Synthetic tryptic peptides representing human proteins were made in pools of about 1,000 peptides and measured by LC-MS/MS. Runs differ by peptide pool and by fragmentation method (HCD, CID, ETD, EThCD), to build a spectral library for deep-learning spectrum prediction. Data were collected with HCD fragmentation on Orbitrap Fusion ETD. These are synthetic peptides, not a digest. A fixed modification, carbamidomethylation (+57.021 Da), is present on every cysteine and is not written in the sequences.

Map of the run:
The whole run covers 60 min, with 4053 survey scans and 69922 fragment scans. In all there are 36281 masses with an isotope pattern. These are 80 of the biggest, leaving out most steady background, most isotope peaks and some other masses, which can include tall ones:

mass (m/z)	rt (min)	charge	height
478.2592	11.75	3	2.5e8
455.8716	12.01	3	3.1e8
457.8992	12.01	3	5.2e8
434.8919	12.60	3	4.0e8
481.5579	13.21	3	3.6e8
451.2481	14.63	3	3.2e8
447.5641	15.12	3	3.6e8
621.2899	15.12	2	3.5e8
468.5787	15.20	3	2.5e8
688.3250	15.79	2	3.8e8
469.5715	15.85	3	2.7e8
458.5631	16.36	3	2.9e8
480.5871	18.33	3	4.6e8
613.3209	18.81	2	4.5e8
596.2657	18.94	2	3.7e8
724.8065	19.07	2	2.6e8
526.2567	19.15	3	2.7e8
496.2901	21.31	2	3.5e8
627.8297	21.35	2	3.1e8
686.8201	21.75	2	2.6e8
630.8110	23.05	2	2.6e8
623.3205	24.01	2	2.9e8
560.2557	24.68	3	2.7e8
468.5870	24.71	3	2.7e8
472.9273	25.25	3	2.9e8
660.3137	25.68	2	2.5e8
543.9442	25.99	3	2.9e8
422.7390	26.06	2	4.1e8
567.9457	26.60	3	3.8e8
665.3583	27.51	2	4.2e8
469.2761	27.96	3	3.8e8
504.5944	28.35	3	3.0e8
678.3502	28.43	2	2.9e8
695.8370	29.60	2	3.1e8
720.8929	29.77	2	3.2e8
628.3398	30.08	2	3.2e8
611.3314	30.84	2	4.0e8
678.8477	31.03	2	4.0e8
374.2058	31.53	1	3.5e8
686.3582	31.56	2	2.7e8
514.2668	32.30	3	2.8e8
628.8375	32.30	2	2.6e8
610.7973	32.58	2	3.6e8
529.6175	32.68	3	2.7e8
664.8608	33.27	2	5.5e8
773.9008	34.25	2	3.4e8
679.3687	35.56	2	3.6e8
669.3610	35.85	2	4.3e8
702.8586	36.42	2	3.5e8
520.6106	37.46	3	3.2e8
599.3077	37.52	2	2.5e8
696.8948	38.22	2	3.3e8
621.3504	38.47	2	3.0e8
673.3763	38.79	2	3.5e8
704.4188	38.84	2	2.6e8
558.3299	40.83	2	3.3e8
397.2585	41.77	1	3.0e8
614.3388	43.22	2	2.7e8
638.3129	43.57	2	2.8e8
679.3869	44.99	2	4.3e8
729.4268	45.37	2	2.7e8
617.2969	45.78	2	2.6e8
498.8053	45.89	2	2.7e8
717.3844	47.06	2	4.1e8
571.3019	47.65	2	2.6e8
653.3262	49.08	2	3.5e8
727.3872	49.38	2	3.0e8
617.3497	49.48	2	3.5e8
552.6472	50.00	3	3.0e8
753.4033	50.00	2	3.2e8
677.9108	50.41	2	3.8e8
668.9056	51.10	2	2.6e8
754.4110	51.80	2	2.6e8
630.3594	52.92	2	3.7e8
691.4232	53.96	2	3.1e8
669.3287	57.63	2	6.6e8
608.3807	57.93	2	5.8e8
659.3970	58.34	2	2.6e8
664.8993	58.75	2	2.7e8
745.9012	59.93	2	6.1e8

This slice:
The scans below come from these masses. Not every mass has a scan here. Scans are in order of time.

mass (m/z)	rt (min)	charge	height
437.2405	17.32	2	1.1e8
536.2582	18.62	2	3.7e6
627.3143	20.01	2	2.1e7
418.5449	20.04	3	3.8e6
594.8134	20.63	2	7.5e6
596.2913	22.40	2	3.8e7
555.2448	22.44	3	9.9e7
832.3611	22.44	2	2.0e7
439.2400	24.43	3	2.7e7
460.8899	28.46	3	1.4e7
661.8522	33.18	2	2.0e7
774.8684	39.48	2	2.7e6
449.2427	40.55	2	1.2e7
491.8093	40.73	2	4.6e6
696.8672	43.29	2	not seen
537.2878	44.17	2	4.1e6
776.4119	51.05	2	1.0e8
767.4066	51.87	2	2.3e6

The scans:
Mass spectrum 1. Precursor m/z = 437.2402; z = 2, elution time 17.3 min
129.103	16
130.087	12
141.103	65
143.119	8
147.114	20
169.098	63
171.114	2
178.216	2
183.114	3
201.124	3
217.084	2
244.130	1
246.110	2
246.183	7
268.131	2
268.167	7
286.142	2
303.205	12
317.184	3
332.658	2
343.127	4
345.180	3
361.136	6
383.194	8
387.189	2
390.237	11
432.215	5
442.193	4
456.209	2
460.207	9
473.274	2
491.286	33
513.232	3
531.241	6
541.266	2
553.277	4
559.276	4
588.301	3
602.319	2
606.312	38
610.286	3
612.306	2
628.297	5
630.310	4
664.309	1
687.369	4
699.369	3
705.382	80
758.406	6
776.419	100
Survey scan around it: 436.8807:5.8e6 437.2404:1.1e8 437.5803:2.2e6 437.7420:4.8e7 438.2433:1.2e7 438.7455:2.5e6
Annotation: y1-H2O 129.103; y1-NH3 130.087; a2 141.103; AV-CO internal 143.119; y1 147.114; b2 169.098; AV internal 171.114; DT internal 217.084; SGV internal 244.130; TSG internal 246.110; y2 246.183; b3 268.167; AVD internal 286.142; y3 303.205; TSGV internal 345.180; DTSG internal 361.136; b4 383.194; AVDT internal 387.189; y4 390.237; y5-H2O 473.274; y5 491.286; y6-H2O 588.301; y6 606.312; b7-H2O 610.286; b7 628.297; y7-H2O 687.369; y7 705.382; y8-H2O 758.406; y8 776.419
Matches:
1. PAVDTSGVK (confidence 0.99)

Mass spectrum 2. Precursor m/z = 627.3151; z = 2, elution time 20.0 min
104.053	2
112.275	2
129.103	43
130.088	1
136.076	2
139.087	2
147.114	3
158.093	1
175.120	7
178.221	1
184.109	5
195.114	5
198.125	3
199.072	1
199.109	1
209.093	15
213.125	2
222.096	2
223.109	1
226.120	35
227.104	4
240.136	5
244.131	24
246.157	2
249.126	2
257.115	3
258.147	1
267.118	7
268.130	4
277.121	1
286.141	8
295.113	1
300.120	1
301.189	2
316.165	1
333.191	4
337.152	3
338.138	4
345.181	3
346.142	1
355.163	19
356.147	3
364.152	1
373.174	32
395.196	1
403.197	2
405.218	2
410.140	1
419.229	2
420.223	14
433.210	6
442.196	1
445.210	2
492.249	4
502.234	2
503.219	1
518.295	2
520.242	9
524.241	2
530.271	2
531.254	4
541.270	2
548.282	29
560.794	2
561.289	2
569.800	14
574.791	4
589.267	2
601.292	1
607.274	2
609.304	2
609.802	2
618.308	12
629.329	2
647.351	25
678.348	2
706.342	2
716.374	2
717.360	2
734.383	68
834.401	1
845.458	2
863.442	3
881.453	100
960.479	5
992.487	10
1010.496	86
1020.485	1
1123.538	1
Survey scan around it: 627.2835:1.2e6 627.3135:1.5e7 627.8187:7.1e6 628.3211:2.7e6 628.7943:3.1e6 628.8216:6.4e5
Annotation: y1-NH3 158.093; y1 175.120; b2-H2O 226.120; b2-NH3 227.104; KE-H2O internal 240.136; b2 244.131; y2 246.157; EF-CO internal 249.126; KE internal 258.147; EF internal 277.121; y3-NH3 316.165; y3 333.191; a3 345.181; EFS-H2O internal 346.142; b3-H2O 355.163; b3-NH3 356.147; EFS internal 364.152; b3 373.174; y4-NH3 403.197; KEF internal 405.218; y4 420.223; a4 492.249; b4-H2O 502.234; b4-NH3 503.219; b4 520.242; y5-H2O 530.271; y5-NH3 531.254; y5 548.282; y10-H2O²⁺ 560.794; y10-NH3²⁺ 561.289; y10²⁺ 569.800; b5-H2O 589.267; b5 607.274; prec-H2O²⁺ 618.308; y6 647.351; a6 678.348; b6 706.342; y7-H2O 716.374; y7-NH3 717.360; y7 734.383; b7 834.401; y8-H2O 863.442; y8 881.453; y9-H2O 992.487; y9 1010.496
Matches:
1. DKEFSVQSSAR (confidence 0.99)

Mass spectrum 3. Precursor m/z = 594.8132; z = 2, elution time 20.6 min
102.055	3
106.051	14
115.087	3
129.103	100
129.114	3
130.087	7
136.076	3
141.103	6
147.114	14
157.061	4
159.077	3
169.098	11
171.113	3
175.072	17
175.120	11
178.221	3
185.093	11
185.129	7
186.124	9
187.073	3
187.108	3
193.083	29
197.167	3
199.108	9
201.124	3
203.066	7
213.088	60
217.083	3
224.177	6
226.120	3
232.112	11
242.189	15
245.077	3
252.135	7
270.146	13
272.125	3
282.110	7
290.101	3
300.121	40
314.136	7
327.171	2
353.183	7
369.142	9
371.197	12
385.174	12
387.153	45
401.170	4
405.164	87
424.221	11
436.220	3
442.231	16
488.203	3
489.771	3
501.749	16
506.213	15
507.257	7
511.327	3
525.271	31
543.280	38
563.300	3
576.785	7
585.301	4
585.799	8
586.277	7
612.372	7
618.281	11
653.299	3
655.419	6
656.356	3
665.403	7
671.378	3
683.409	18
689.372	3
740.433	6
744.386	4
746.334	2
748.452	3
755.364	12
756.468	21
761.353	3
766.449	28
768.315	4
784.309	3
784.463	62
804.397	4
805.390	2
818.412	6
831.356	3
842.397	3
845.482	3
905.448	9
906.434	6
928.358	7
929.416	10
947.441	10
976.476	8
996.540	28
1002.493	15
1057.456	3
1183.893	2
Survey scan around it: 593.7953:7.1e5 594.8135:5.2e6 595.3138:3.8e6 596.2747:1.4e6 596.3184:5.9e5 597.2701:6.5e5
Annotation: y1 106.051; y2-H2O 175.072; y2 193.083; b2-H2O 224.177; b2 242.189; PAT-H2O internal 252.135; PAT internal 270.146; PDS-H2O internal 282.110; y3-H2O 290.101; PDS internal 300.121; TPD internal 314.136; PATT internal 371.197; ATPD internal 385.174; y4-H2O 387.153; TPDS internal 401.170; y4 405.164; PATTA internal 442.231; y5-H2O 488.203; b10-H2O²⁺ 489.771; y5 506.213; b5 511.327; PATTAT internal 543.280; prec-H2O²⁺ 585.799; b6 612.372; a7 655.419; b7-H2O 665.403; b7 683.409; a8 756.468; b8-H2O 766.449; b8 784.463; y10-H2O 929.416; y10 947.441; b10 996.540
Matches:
1. KLPATTATPDSS (confidence 0.99)

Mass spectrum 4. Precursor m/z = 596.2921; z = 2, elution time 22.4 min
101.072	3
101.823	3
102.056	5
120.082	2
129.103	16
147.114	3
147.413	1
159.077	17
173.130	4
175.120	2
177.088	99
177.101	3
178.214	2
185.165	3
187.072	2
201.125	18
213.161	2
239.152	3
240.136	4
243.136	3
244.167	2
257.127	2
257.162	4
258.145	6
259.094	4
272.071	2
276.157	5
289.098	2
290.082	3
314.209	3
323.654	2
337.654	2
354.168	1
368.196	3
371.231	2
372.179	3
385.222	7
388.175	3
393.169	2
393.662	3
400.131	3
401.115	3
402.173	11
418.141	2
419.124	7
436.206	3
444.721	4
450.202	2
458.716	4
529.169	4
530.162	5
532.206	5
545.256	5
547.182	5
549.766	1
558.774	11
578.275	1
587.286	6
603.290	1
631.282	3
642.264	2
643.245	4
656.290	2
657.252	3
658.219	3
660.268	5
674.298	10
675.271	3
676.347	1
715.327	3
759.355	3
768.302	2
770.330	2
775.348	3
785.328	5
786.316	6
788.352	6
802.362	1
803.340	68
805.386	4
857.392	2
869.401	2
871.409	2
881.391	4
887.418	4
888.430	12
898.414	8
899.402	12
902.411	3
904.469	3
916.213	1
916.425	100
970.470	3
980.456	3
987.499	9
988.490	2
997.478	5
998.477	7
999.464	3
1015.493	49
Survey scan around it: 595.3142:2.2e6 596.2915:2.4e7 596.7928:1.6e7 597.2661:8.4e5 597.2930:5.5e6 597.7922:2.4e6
Annotation: Imm-Q 101.072; Imm-E 102.056; y2-H2O 159.077; VT-CO internal 173.130; y2 177.088; LV-CO internal 185.165; VT internal 201.125; LV internal 213.161; b2-H2O 239.152; b2-NH3 240.136; EL internal 243.136; QQ internal 257.127; b2 257.162; y3-H2O 258.145; EE internal 259.094; CE-H2O internal 272.071; y3 276.157; QC internal 289.098; CE internal 290.082; LVT internal 314.209; b5²⁺ 337.654; EEL-H2O internal 354.168; b3-NH3 368.196; y4-H2O 371.231; EEL internal 372.179; b3 385.222; b6-H2O²⁺ 393.169; b6-NH3²⁺ 393.662; QCE-H2O internal 400.131; CEE-H2O internal 401.115; b6²⁺ 402.173; QCE internal 418.141; CEE internal 419.124; b7-NH3²⁺ 450.202; b7²⁺ 458.716; CEEL internal 532.206; b4 545.256; QCEE internal 547.182; b9-H2O²⁺ 549.766; b9²⁺ 558.774; prec-H2O²⁺ 587.286; b5-H2O 656.290; b5 674.298; a6 775.348; b6-H2O 785.328; b6-NH3 786.316; b6 803.340; a7 888.430; b7-H2O 898.414; b7-NH3 899.402; b7 916.425; a8 987.499; a8+i 988.490; b8-H2O 997.478; b8-NH3 998.477; b8-NH3+i 999.464; b8 1015.493
Matches:
1. KQQCEELVTG (confidence 0.99)

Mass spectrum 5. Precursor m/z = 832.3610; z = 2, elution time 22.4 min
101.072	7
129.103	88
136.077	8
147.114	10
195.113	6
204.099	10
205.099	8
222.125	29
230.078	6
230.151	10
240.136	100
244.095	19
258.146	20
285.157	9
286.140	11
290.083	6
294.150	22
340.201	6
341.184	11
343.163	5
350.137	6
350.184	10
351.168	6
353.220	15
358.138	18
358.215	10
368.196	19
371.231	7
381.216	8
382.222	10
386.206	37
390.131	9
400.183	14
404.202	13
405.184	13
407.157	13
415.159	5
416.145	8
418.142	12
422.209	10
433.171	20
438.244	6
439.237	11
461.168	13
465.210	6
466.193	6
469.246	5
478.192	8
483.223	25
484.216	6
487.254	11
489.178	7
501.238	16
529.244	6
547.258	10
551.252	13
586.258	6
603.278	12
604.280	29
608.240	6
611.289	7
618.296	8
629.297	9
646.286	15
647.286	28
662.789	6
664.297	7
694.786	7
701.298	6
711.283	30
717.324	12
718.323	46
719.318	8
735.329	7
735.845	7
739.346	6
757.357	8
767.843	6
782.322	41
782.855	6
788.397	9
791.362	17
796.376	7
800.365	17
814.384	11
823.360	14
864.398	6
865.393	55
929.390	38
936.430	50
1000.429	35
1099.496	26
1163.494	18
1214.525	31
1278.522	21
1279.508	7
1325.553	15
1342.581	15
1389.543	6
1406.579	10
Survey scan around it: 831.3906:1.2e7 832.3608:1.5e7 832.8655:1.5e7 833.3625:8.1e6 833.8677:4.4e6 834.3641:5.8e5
Annotation: Imm-Q 101.072; y1-H2O 129.103; Imm-Y 136.077; y1 147.114; a2 230.151; b2-H2O 240.136; QD internal 244.095; b2 258.146; CE internal 290.083; y2 294.150; DYA internal 350.137; a3 358.215; b3-H2O 368.196; b3 386.206; y3-H2O 404.202; y3-NH3 405.184; QDY internal 407.157; CEQ internal 418.142; y3 422.209; QDYA internal 478.192; b4-H2O 483.223; y4-CH4SO 487.254; ACEQ internal 489.178; b4 501.238; y4 551.252; b5-H2O 646.286; y5-CH4SO 647.286; b5 664.297; y11-H2O²⁺ 694.786; y5 711.283; b6-H2O 717.324; y6-CH4SO 718.323; y6-CH4SO+i 719.318; b6 735.329; y12-CH4SO²⁺ 735.845; y12²⁺ 767.843; y6 782.322; prec-CH4SO²⁺ 800.365; prec-H2O²⁺ 823.360; b7-H2O 864.398; y7-CH4SO 865.393; y7 929.390; y8-CH4SO 936.430; y8 1000.429; y9-CH4SO 1099.496; y9 1163.494; y10-CH4SO 1214.525; y10 1278.522; y10+i 1279.508; y11-CH4SO 1342.581; y11-NH3 1389.543; y11 1406.579
Matches:
1. EKQDYAFACEQM(ox)K (confidence 0.99)

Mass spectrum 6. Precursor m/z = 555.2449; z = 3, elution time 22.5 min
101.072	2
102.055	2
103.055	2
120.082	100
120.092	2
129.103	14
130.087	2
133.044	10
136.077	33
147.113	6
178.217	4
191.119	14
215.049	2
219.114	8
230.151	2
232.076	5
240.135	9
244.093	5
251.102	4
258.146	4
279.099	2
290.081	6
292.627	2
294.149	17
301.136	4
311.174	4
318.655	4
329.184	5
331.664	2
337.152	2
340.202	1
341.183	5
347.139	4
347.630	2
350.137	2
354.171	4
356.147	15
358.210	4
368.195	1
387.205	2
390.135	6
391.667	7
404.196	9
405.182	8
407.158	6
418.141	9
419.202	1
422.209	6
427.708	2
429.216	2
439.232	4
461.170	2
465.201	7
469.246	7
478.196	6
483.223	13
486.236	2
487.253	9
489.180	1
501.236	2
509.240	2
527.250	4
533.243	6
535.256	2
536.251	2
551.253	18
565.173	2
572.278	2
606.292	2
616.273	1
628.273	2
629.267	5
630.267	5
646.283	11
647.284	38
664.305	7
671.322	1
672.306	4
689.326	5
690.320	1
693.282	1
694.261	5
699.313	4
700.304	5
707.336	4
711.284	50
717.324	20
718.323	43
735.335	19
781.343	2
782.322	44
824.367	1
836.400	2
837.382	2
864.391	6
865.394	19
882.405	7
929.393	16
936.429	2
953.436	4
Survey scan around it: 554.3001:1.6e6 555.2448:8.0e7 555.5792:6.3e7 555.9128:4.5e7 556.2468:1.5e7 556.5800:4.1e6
Same neutral mass as scan 5, at another charge and at about the same time. The peaks in common include scan 5's b6, y1, y2, y3, y4, y5, y6 and y7.
Annotation: Imm-Q 101.072; a1 102.055; Imm-F 120.082; y1-H2O 129.103; y1-NH3 130.087; Imm-C(cam) 133.044; Imm-Y 136.077; y1 147.113; AF-CO internal 191.119; AF internal 219.114; a2 230.151; AC internal 232.076; b2-H2O 240.135; QD internal 244.093; DY-CO internal 251.102; b2 258.146; DY internal 279.099; CE internal 290.081; y2 294.149; y5-H2O²⁺ 347.139; y5-NH3²⁺ 347.630; DYA internal 350.137; y5²⁺ 356.147; a3 358.210; b3-H2O 368.195; y6²⁺ 391.667; y3-H2O 404.196; y3-NH3 405.182; QDY internal 407.158; CEQ internal 418.141; y3 422.209; y7²⁺ 465.201; QDYA internal 478.196; b4-H2O 483.223; y4-CH4SO 487.253; ACEQ internal 489.180; b4 501.236; y4-H2O 533.243; KQDY internal 535.256; y4 551.253; CEQM(ox) internal 565.173; b5-H2O 646.283; y5-CH4SO 647.284; b5 664.305; y5-H2O 693.282; y5-NH3 694.261; a6 707.336; y5 711.284; b6-H2O 717.324; y6-CH4SO 718.323; b6 735.335; y6 782.322; b7-H2O 864.391; y7-CH4SO 865.394; b7 882.405; y7 929.393; y8-CH4SO 936.429; b8 953.436
Matches:
1. EKQDYAFACEQM(ox)K (confidence 0.99)

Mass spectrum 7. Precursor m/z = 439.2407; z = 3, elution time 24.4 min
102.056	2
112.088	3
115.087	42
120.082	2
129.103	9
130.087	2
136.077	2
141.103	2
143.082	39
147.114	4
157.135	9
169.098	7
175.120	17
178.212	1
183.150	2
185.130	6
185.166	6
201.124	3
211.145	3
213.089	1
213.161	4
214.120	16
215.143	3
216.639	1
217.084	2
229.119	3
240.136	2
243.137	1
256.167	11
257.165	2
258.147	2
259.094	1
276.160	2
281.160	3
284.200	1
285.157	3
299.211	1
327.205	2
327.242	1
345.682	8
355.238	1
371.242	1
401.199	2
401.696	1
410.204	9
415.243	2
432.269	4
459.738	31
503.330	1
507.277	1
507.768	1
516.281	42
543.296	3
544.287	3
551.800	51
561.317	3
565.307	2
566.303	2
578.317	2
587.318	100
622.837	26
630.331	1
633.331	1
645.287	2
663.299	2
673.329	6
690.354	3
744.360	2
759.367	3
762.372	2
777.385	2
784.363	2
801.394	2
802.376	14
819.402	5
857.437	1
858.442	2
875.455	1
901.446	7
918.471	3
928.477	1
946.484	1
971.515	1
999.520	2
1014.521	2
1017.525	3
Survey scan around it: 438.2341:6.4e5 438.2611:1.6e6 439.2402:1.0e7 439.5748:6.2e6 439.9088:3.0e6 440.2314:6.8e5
Annotation: Imm-E 102.056; Imm-R-NH3 112.088; a2 115.087; b2 143.082; AL-CO internal 157.135; y1 175.120; AL internal 185.130; LV-CO internal 185.166; VE-CO internal 201.124; LV internal 213.161; b3 214.120; y3²⁺ 216.639; VE internal 229.119; AAL internal 256.167; a4 257.165; EE internal 259.094; y4²⁺ 281.160; ALV internal 284.200; b4 285.157; AAAL internal 327.205; y5²⁺ 345.682; AALV internal 355.238; y6-H2O²⁺ 401.199; y6-H2O²⁺+i 401.696; y6²⁺ 410.204; y3-NH3 415.243; y3 432.269; y7²⁺ 459.738; y8-H2O²⁺ 507.277; y8-NH3²⁺ 507.768; y8²⁺ 516.281; y4-H2O 543.296; y4-NH3 544.287; y9²⁺ 551.800; y4 561.317; y10-H2O²⁺ 578.317; y10²⁺ 587.318; y11²⁺ 622.837; y5-NH3 673.329; y5 690.354; y6-H2O 801.394; y6-NH3 802.376; y6 819.402; y7-NH3 901.446; y7 918.471; y8-NH3 1014.521
Matches:
1. AAAALVEEETRR (confidence 0.99)

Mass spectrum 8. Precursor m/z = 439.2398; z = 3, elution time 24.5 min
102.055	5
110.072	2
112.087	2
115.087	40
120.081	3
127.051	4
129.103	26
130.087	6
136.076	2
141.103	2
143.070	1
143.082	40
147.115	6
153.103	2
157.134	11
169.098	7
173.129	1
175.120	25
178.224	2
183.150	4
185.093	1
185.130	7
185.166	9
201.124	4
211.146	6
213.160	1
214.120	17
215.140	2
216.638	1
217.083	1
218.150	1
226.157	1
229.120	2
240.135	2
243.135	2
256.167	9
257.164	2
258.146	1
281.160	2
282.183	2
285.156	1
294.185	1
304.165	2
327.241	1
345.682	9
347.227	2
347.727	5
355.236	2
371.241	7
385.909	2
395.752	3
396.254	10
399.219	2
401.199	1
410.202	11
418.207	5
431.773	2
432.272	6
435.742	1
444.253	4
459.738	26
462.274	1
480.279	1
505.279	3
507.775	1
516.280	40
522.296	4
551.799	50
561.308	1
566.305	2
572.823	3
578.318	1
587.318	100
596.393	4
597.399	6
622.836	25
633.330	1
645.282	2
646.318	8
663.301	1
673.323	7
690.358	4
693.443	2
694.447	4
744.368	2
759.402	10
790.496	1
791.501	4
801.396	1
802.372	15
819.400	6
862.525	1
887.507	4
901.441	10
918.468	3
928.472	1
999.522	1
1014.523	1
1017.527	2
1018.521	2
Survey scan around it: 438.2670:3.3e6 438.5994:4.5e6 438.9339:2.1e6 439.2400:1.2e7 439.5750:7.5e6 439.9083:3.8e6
Same precursor as scan 7 and at about the same time. The peaks in common include scan 7's y6, y6²⁺, y7, y7²⁺, y8²⁺, y9²⁺, y10²⁺ and y11²⁺.
Annotation: Imm-E 102.055; Imm-R-NH3 112.087; a2 115.087; b2 143.082; AL-CO internal 157.134; y1 175.120; AL internal 185.130; LV-CO internal 185.166; VE-CO internal 201.124; LV internal 213.160; b3 214.120; y3²⁺ 216.638; VE internal 229.120; AAL internal 256.167; a4 257.164; y4²⁺ 281.160; b4 285.156; y5²⁺ 345.682; AALV internal 355.236; y6-H2O²⁺ 401.199; y6²⁺ 410.202; y3 432.272; y7²⁺ 459.738; y8²⁺ 516.280; y9²⁺ 551.799; y4 561.308; y10-H2O²⁺ 578.318; y10²⁺ 587.318; y11²⁺ 622.836; y5 690.358; y6-H2O 801.396; y6-NH3 802.372; y6 819.400; y7-NH3 901.441; y7 918.468; y8-NH3 1014.523
Matches:
1. AAAALVEEETRR (confidence 0.99)

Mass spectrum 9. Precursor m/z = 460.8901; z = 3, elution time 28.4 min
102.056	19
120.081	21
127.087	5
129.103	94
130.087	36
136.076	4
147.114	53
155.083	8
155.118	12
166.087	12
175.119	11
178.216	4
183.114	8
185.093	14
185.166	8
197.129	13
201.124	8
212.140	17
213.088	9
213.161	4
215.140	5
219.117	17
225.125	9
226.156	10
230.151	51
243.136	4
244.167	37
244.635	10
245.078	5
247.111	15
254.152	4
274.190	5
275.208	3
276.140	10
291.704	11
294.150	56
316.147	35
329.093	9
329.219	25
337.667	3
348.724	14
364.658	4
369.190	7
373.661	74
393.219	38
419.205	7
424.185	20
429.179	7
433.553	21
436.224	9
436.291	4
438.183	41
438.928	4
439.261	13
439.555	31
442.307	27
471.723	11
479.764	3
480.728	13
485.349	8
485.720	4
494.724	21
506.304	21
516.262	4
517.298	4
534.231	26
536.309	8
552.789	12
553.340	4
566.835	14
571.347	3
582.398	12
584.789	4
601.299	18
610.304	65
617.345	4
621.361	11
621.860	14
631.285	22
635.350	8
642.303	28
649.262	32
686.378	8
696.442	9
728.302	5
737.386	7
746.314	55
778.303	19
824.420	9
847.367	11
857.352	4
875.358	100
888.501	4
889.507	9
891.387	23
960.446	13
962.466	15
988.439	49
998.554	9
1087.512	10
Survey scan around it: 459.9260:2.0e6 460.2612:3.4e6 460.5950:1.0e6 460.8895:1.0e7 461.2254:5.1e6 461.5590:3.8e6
Annotation: Imm-E 102.056; Imm-F 120.081; y1-H2O 129.103; y1-NH3 130.087; y1 147.114; LV-CO internal 185.166; b2 213.088; LV internal 213.161; EL-CO internal 215.140; VM(ox)-CO internal 219.117; EL-H2O internal 225.125; y2-CH4SO 230.151; EL internal 243.136; DE internal 245.078; VM(ox) internal 247.111; y2-H2O 276.140; y2 294.150; b5²⁺ 316.147; y3-CH4SO 329.219; b6-H2O²⁺ 364.658; b3 369.190; b6²⁺ 373.661; y3 393.219; DRF internal 419.205; b7-H2O²⁺ 429.179; b7²⁺ 438.183; prec-CH4SO³⁺ 439.555; y4-CH4SO 442.307; b8-H2O²⁺ 485.720; b8²⁺ 494.724; y4 506.304; b4 516.262; DRFD internal 534.231; y9-CH4SO²⁺ 552.789; y5-CH4SO 571.347; y9²⁺ 584.789; y10-CH4SO²⁺ 610.304; b5 631.285; y5 635.350; y10²⁺ 642.303; y6-CH4SO 686.378; b6-H2O 728.302; b6 746.314; a7 847.367; b7-H2O 857.352; b7 875.358; a8 960.446; b8 988.439; b9 1087.512
Matches:
1. PDRFDDELVM(ox)K (confidence 0.99)

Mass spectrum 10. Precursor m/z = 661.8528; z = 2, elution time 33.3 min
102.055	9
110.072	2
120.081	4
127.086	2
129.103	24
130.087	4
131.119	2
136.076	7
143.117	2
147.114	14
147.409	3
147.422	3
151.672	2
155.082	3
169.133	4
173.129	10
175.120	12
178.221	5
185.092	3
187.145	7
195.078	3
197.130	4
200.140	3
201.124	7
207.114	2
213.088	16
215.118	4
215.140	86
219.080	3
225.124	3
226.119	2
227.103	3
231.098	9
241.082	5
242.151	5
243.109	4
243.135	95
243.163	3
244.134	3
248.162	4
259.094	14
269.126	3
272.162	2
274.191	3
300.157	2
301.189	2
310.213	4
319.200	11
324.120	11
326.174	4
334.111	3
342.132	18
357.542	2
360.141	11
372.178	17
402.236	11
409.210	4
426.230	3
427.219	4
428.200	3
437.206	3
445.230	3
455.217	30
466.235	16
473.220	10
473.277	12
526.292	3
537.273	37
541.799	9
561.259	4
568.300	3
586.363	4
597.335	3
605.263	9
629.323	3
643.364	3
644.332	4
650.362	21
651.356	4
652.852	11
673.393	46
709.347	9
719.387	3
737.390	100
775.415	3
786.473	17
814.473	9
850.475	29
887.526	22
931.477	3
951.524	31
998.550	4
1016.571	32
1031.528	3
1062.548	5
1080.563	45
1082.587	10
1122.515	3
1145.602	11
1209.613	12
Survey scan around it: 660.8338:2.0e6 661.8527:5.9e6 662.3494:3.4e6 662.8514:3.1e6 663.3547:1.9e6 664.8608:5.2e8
Annotation: Imm-E 102.055; y1-H2O 129.103; y1-NH3 130.087; y1 147.114; IS-CO internal 173.129; IS internal 201.124; ET-H2O internal 213.088; a2 215.140; AM(ox) internal 219.080; b2-H2O 225.124; ET internal 231.098; EE-H2O internal 241.082; b2 243.135; b2+i 244.134; y2 248.162; EE internal 259.094; SIA internal 272.162; y3-H2O 301.189; y3 319.200; EET-H2O internal 342.132; EET internal 360.141; b3 372.178; y4-CH4SO 402.236; b4-H2O 455.217; y4 466.235; EETI internal 473.220; y5-CH4SO 473.277; y5 537.273; b5-H2O 568.300; y6-CH4SO 586.363; y6 650.362; y6+i 651.356; prec-H2O²⁺ 652.852; y7-CH4SO 673.393; y7-H2O 719.387; y7 737.390; y8-CH4SO 786.473; y8 850.475; y9-CH4SO 887.526; y9 951.524; y10-CH4SO 1016.571; y10-H2O 1062.548; y10 1080.563; y11-CH4SO 1145.602; y11 1209.613
Matches:
1. IEETISIAM(ox)ATK (confidence 0.99)

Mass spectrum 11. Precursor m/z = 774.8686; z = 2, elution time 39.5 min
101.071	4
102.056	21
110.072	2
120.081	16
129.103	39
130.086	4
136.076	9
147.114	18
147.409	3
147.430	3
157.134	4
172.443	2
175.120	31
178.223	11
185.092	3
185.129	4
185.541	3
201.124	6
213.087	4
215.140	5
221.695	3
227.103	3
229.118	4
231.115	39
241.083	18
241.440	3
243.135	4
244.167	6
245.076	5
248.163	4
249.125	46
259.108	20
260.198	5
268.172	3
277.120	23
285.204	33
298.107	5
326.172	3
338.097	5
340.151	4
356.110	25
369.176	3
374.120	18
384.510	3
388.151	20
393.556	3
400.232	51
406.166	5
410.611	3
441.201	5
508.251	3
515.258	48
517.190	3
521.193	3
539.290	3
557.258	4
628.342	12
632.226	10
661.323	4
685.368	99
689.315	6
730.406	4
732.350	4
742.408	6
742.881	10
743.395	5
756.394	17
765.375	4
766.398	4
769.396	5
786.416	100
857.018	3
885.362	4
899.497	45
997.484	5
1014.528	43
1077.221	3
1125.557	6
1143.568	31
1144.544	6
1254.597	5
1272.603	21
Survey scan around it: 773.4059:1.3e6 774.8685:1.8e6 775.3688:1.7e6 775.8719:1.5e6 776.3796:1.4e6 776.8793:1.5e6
Annotation: none made
Matches: unidentified

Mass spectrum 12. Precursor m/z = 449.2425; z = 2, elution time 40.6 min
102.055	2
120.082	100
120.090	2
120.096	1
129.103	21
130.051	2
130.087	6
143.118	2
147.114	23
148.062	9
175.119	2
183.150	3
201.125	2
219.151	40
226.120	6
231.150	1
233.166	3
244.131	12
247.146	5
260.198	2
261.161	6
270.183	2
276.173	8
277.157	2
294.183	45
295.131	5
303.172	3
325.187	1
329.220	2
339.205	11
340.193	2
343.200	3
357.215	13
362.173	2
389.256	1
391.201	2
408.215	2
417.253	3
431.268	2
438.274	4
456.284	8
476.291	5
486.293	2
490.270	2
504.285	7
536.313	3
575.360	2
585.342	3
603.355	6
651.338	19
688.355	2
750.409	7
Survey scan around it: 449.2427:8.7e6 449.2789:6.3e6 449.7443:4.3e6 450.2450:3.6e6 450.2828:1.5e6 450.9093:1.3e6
Annotation: Imm-E 102.055; Imm-F 120.082; y1-H2O 130.051; y1 148.062; a2 219.151; LF-CO internal 233.166; DK internal 244.131; b2 247.146; LF internal 261.161; y2 295.131; VDK internal 343.200; DKL internal 357.215; b3 362.173; KLF internal 389.256; y3 408.215; VDKL internal 456.284; b4 490.270; DKLF internal 504.285; y4 536.313; a5 575.360; b5-H2O 585.342; b5 603.355; y5 651.338
Matches:
1. FVDKLFE (confidence 0.98)

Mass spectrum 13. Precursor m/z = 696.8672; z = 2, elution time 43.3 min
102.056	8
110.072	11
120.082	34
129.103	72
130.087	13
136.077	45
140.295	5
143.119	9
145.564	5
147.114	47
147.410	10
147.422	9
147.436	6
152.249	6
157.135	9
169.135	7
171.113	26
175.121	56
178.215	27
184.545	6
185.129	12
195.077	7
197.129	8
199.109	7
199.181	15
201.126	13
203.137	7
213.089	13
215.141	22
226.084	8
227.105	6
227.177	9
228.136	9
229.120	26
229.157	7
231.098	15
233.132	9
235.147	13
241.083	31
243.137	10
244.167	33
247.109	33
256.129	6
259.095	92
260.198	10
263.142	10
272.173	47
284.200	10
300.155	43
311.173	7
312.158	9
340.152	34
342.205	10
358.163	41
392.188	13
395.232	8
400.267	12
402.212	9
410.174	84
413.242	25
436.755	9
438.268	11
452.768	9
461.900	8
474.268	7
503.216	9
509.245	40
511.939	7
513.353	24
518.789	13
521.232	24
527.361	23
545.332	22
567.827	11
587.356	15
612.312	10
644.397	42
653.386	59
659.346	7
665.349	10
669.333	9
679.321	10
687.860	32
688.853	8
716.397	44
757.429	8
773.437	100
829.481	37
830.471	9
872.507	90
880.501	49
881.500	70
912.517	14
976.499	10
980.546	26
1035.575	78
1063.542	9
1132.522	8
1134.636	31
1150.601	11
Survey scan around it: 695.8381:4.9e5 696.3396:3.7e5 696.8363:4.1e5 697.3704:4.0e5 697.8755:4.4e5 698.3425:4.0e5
Annotation: a1 102.056; Imm-Y 136.077; y1 175.121; a2 231.098; b2-H2O 241.083; b2 259.095; y2 272.173; b3-H2O 340.152; b3 358.163; EVY internal 392.188; y3 400.267; y7²⁺ 436.755; b4-H2O 503.216; y4 513.353; b4 521.232; y9²⁺ 567.827; y5 644.397; prec-H2O²⁺ 687.860; y6 773.437; y7 872.507; y8 1035.575; y9 1134.636
Matches:
1. EEVYVEMLKPR (confidence 0.99)

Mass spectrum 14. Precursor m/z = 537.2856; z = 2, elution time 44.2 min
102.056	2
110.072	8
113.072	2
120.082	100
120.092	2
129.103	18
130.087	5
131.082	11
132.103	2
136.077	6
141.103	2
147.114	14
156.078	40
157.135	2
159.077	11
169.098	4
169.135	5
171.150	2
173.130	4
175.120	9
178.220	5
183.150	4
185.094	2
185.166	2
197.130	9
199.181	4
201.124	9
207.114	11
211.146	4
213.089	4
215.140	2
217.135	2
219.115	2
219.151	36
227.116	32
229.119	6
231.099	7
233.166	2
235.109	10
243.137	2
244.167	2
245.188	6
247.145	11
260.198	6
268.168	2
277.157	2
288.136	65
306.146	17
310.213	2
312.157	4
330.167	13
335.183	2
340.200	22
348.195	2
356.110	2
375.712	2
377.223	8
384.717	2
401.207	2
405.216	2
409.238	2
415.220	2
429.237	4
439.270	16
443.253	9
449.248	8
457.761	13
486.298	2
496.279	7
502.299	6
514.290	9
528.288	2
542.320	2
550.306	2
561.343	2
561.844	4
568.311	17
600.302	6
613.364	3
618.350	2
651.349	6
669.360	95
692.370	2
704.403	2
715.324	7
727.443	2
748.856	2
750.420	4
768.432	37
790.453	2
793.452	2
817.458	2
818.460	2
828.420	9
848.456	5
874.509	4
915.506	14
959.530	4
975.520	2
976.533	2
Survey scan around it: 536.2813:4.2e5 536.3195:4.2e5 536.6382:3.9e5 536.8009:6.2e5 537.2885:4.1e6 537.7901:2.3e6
Annotation: Imm-E 102.056; Imm-H 110.072; Imm-F 120.082; a2 131.082; y1 156.078; b2 159.077; VT-CO internal 173.130; VT internal 201.124; SF-CO internal 207.114; TE-H2O internal 213.089; FV-CO internal 219.151; y2 227.116; EV internal 229.119; TE internal 231.099; SF internal 235.109; FV internal 247.145; b3-H2O 288.136; b3 306.146; VTE-H2O internal 312.157; VTE internal 330.167; y6²⁺ 335.183; y3 340.200; FVT internal 348.195; y7-H2O²⁺ 375.712; a4 377.223; y7²⁺ 384.717; b4 405.216; VTEV internal 429.237; y4 439.270; TEVL internal 443.253; y8-H2O²⁺ 449.248; prec-H2O²⁺ 528.288; y5-H2O 550.306; y5 568.311; y6-H2O 651.349; y6 669.360; y7-H2O 750.420; y7 768.432; y8 915.506
Matches:
1. ASFVTEVLAH (confidence 0.90)

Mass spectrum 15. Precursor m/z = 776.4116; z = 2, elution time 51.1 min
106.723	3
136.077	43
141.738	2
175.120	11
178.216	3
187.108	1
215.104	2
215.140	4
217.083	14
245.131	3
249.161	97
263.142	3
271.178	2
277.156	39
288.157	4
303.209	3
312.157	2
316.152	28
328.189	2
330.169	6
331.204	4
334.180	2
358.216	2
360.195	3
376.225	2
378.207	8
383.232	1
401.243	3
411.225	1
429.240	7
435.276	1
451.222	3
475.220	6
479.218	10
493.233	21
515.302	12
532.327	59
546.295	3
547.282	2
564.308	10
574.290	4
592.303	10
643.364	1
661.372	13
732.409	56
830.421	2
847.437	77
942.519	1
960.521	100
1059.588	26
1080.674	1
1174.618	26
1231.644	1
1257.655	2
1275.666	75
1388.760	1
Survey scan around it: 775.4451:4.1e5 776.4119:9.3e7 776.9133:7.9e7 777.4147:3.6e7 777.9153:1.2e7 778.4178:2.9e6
Annotation: Imm-Y 136.077; y1 175.120; DV-CO internal 187.108; DV internal 215.104; IT internal 215.140; TD internal 217.083; PF internal 245.131; a2 249.161; y2-NH3 271.178; b2 277.156; ITD-H2O internal 312.157; TDV internal 316.152; DVI internal 328.189; ITD internal 330.169; PFI internal 358.216; b3-H2O 360.195; b3 378.207; ITDV internal 429.240; y3 435.276; b4-H2O 475.220; b4 493.233; y4-NH3 515.302; y4 532.327; a5 564.308; b5-H2O 574.290; b5 592.303; y5-H2O 643.364; y5 661.372; y6 732.409; y7 847.437; y8-H2O 942.519; y8 960.521; y9 1059.588; y10 1174.618; y11-H2O 1257.655; y11 1275.666; y12 1388.760
Matches:
1. YITDVIDAEPFIR (confidence 0.99)

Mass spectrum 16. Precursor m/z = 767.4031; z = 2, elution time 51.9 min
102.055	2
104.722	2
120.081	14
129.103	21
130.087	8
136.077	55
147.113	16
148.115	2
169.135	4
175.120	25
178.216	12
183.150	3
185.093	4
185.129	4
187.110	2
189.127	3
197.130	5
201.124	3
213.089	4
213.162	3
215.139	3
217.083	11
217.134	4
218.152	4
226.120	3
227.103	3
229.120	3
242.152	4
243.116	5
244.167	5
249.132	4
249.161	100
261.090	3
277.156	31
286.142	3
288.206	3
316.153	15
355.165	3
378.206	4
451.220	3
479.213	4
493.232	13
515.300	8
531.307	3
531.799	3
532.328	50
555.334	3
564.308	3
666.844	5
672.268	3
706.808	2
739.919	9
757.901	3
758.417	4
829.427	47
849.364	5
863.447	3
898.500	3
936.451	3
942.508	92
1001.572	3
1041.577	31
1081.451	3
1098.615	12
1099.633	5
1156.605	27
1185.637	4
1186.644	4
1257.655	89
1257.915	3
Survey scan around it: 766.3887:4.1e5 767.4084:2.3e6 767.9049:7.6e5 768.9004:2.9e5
Compared with scan 15, the neutral mass is about 18.02 Da lighter. The peaks in common include scan 15's b2, b3, b4, y1 and y4. Moved by the same mass: that scan's y7 to 829.427, y8 to 942.508, y9 to 1041.577, y10 to 1156.605, y11 to 1257.655.
Annotation: Imm-E 102.055; Imm-F 120.081; Imm-Y 136.077; y1 175.120; IT-H2O internal 197.130; VI internal 213.162; IT internal 215.139; TD internal 217.083; EP internal 227.103; a2 249.161; b2 277.156; y2 288.206; TDV internal 316.153; b3 378.206; b4 493.232; y4-NH3 515.300; y4 532.328; y7 829.427; y8 942.508; y9 1041.577; y10 1156.605; y11 1257.655
Matches:
1. YITDVID(-h2o)AEPFIR (confidence 0.60)
2. YITDVIDAE(-h2o)PFIR (confidence 0.30)
The doubt is over which residue is modified.

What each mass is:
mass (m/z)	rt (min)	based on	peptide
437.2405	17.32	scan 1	PAVDTSGVK
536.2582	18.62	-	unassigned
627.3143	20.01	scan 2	DKEFSVQSSAR
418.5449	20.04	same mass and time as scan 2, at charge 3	DKEFSVQSSAR
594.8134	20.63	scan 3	KLPATTATPDSS
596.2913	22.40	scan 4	KQQCEELVTG
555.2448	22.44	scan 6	EKQDYAFACEQM(ox)K
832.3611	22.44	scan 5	EKQDYAFACEQM(ox)K
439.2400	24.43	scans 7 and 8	AAAALVEEETRR
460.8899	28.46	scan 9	PDRFDDELVM(ox)K
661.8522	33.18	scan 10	IEETISIAM(ox)ATK
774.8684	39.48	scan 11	unassigned
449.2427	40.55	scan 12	FVDKLFE
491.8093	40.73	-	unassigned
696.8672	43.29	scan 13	EEVYVEMLKPR
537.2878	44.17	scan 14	ASFVTEVLAH
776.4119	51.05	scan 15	YITDVIDAEPFIR
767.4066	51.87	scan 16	YITDVID(-h2o)AEPFIR (site uncertain)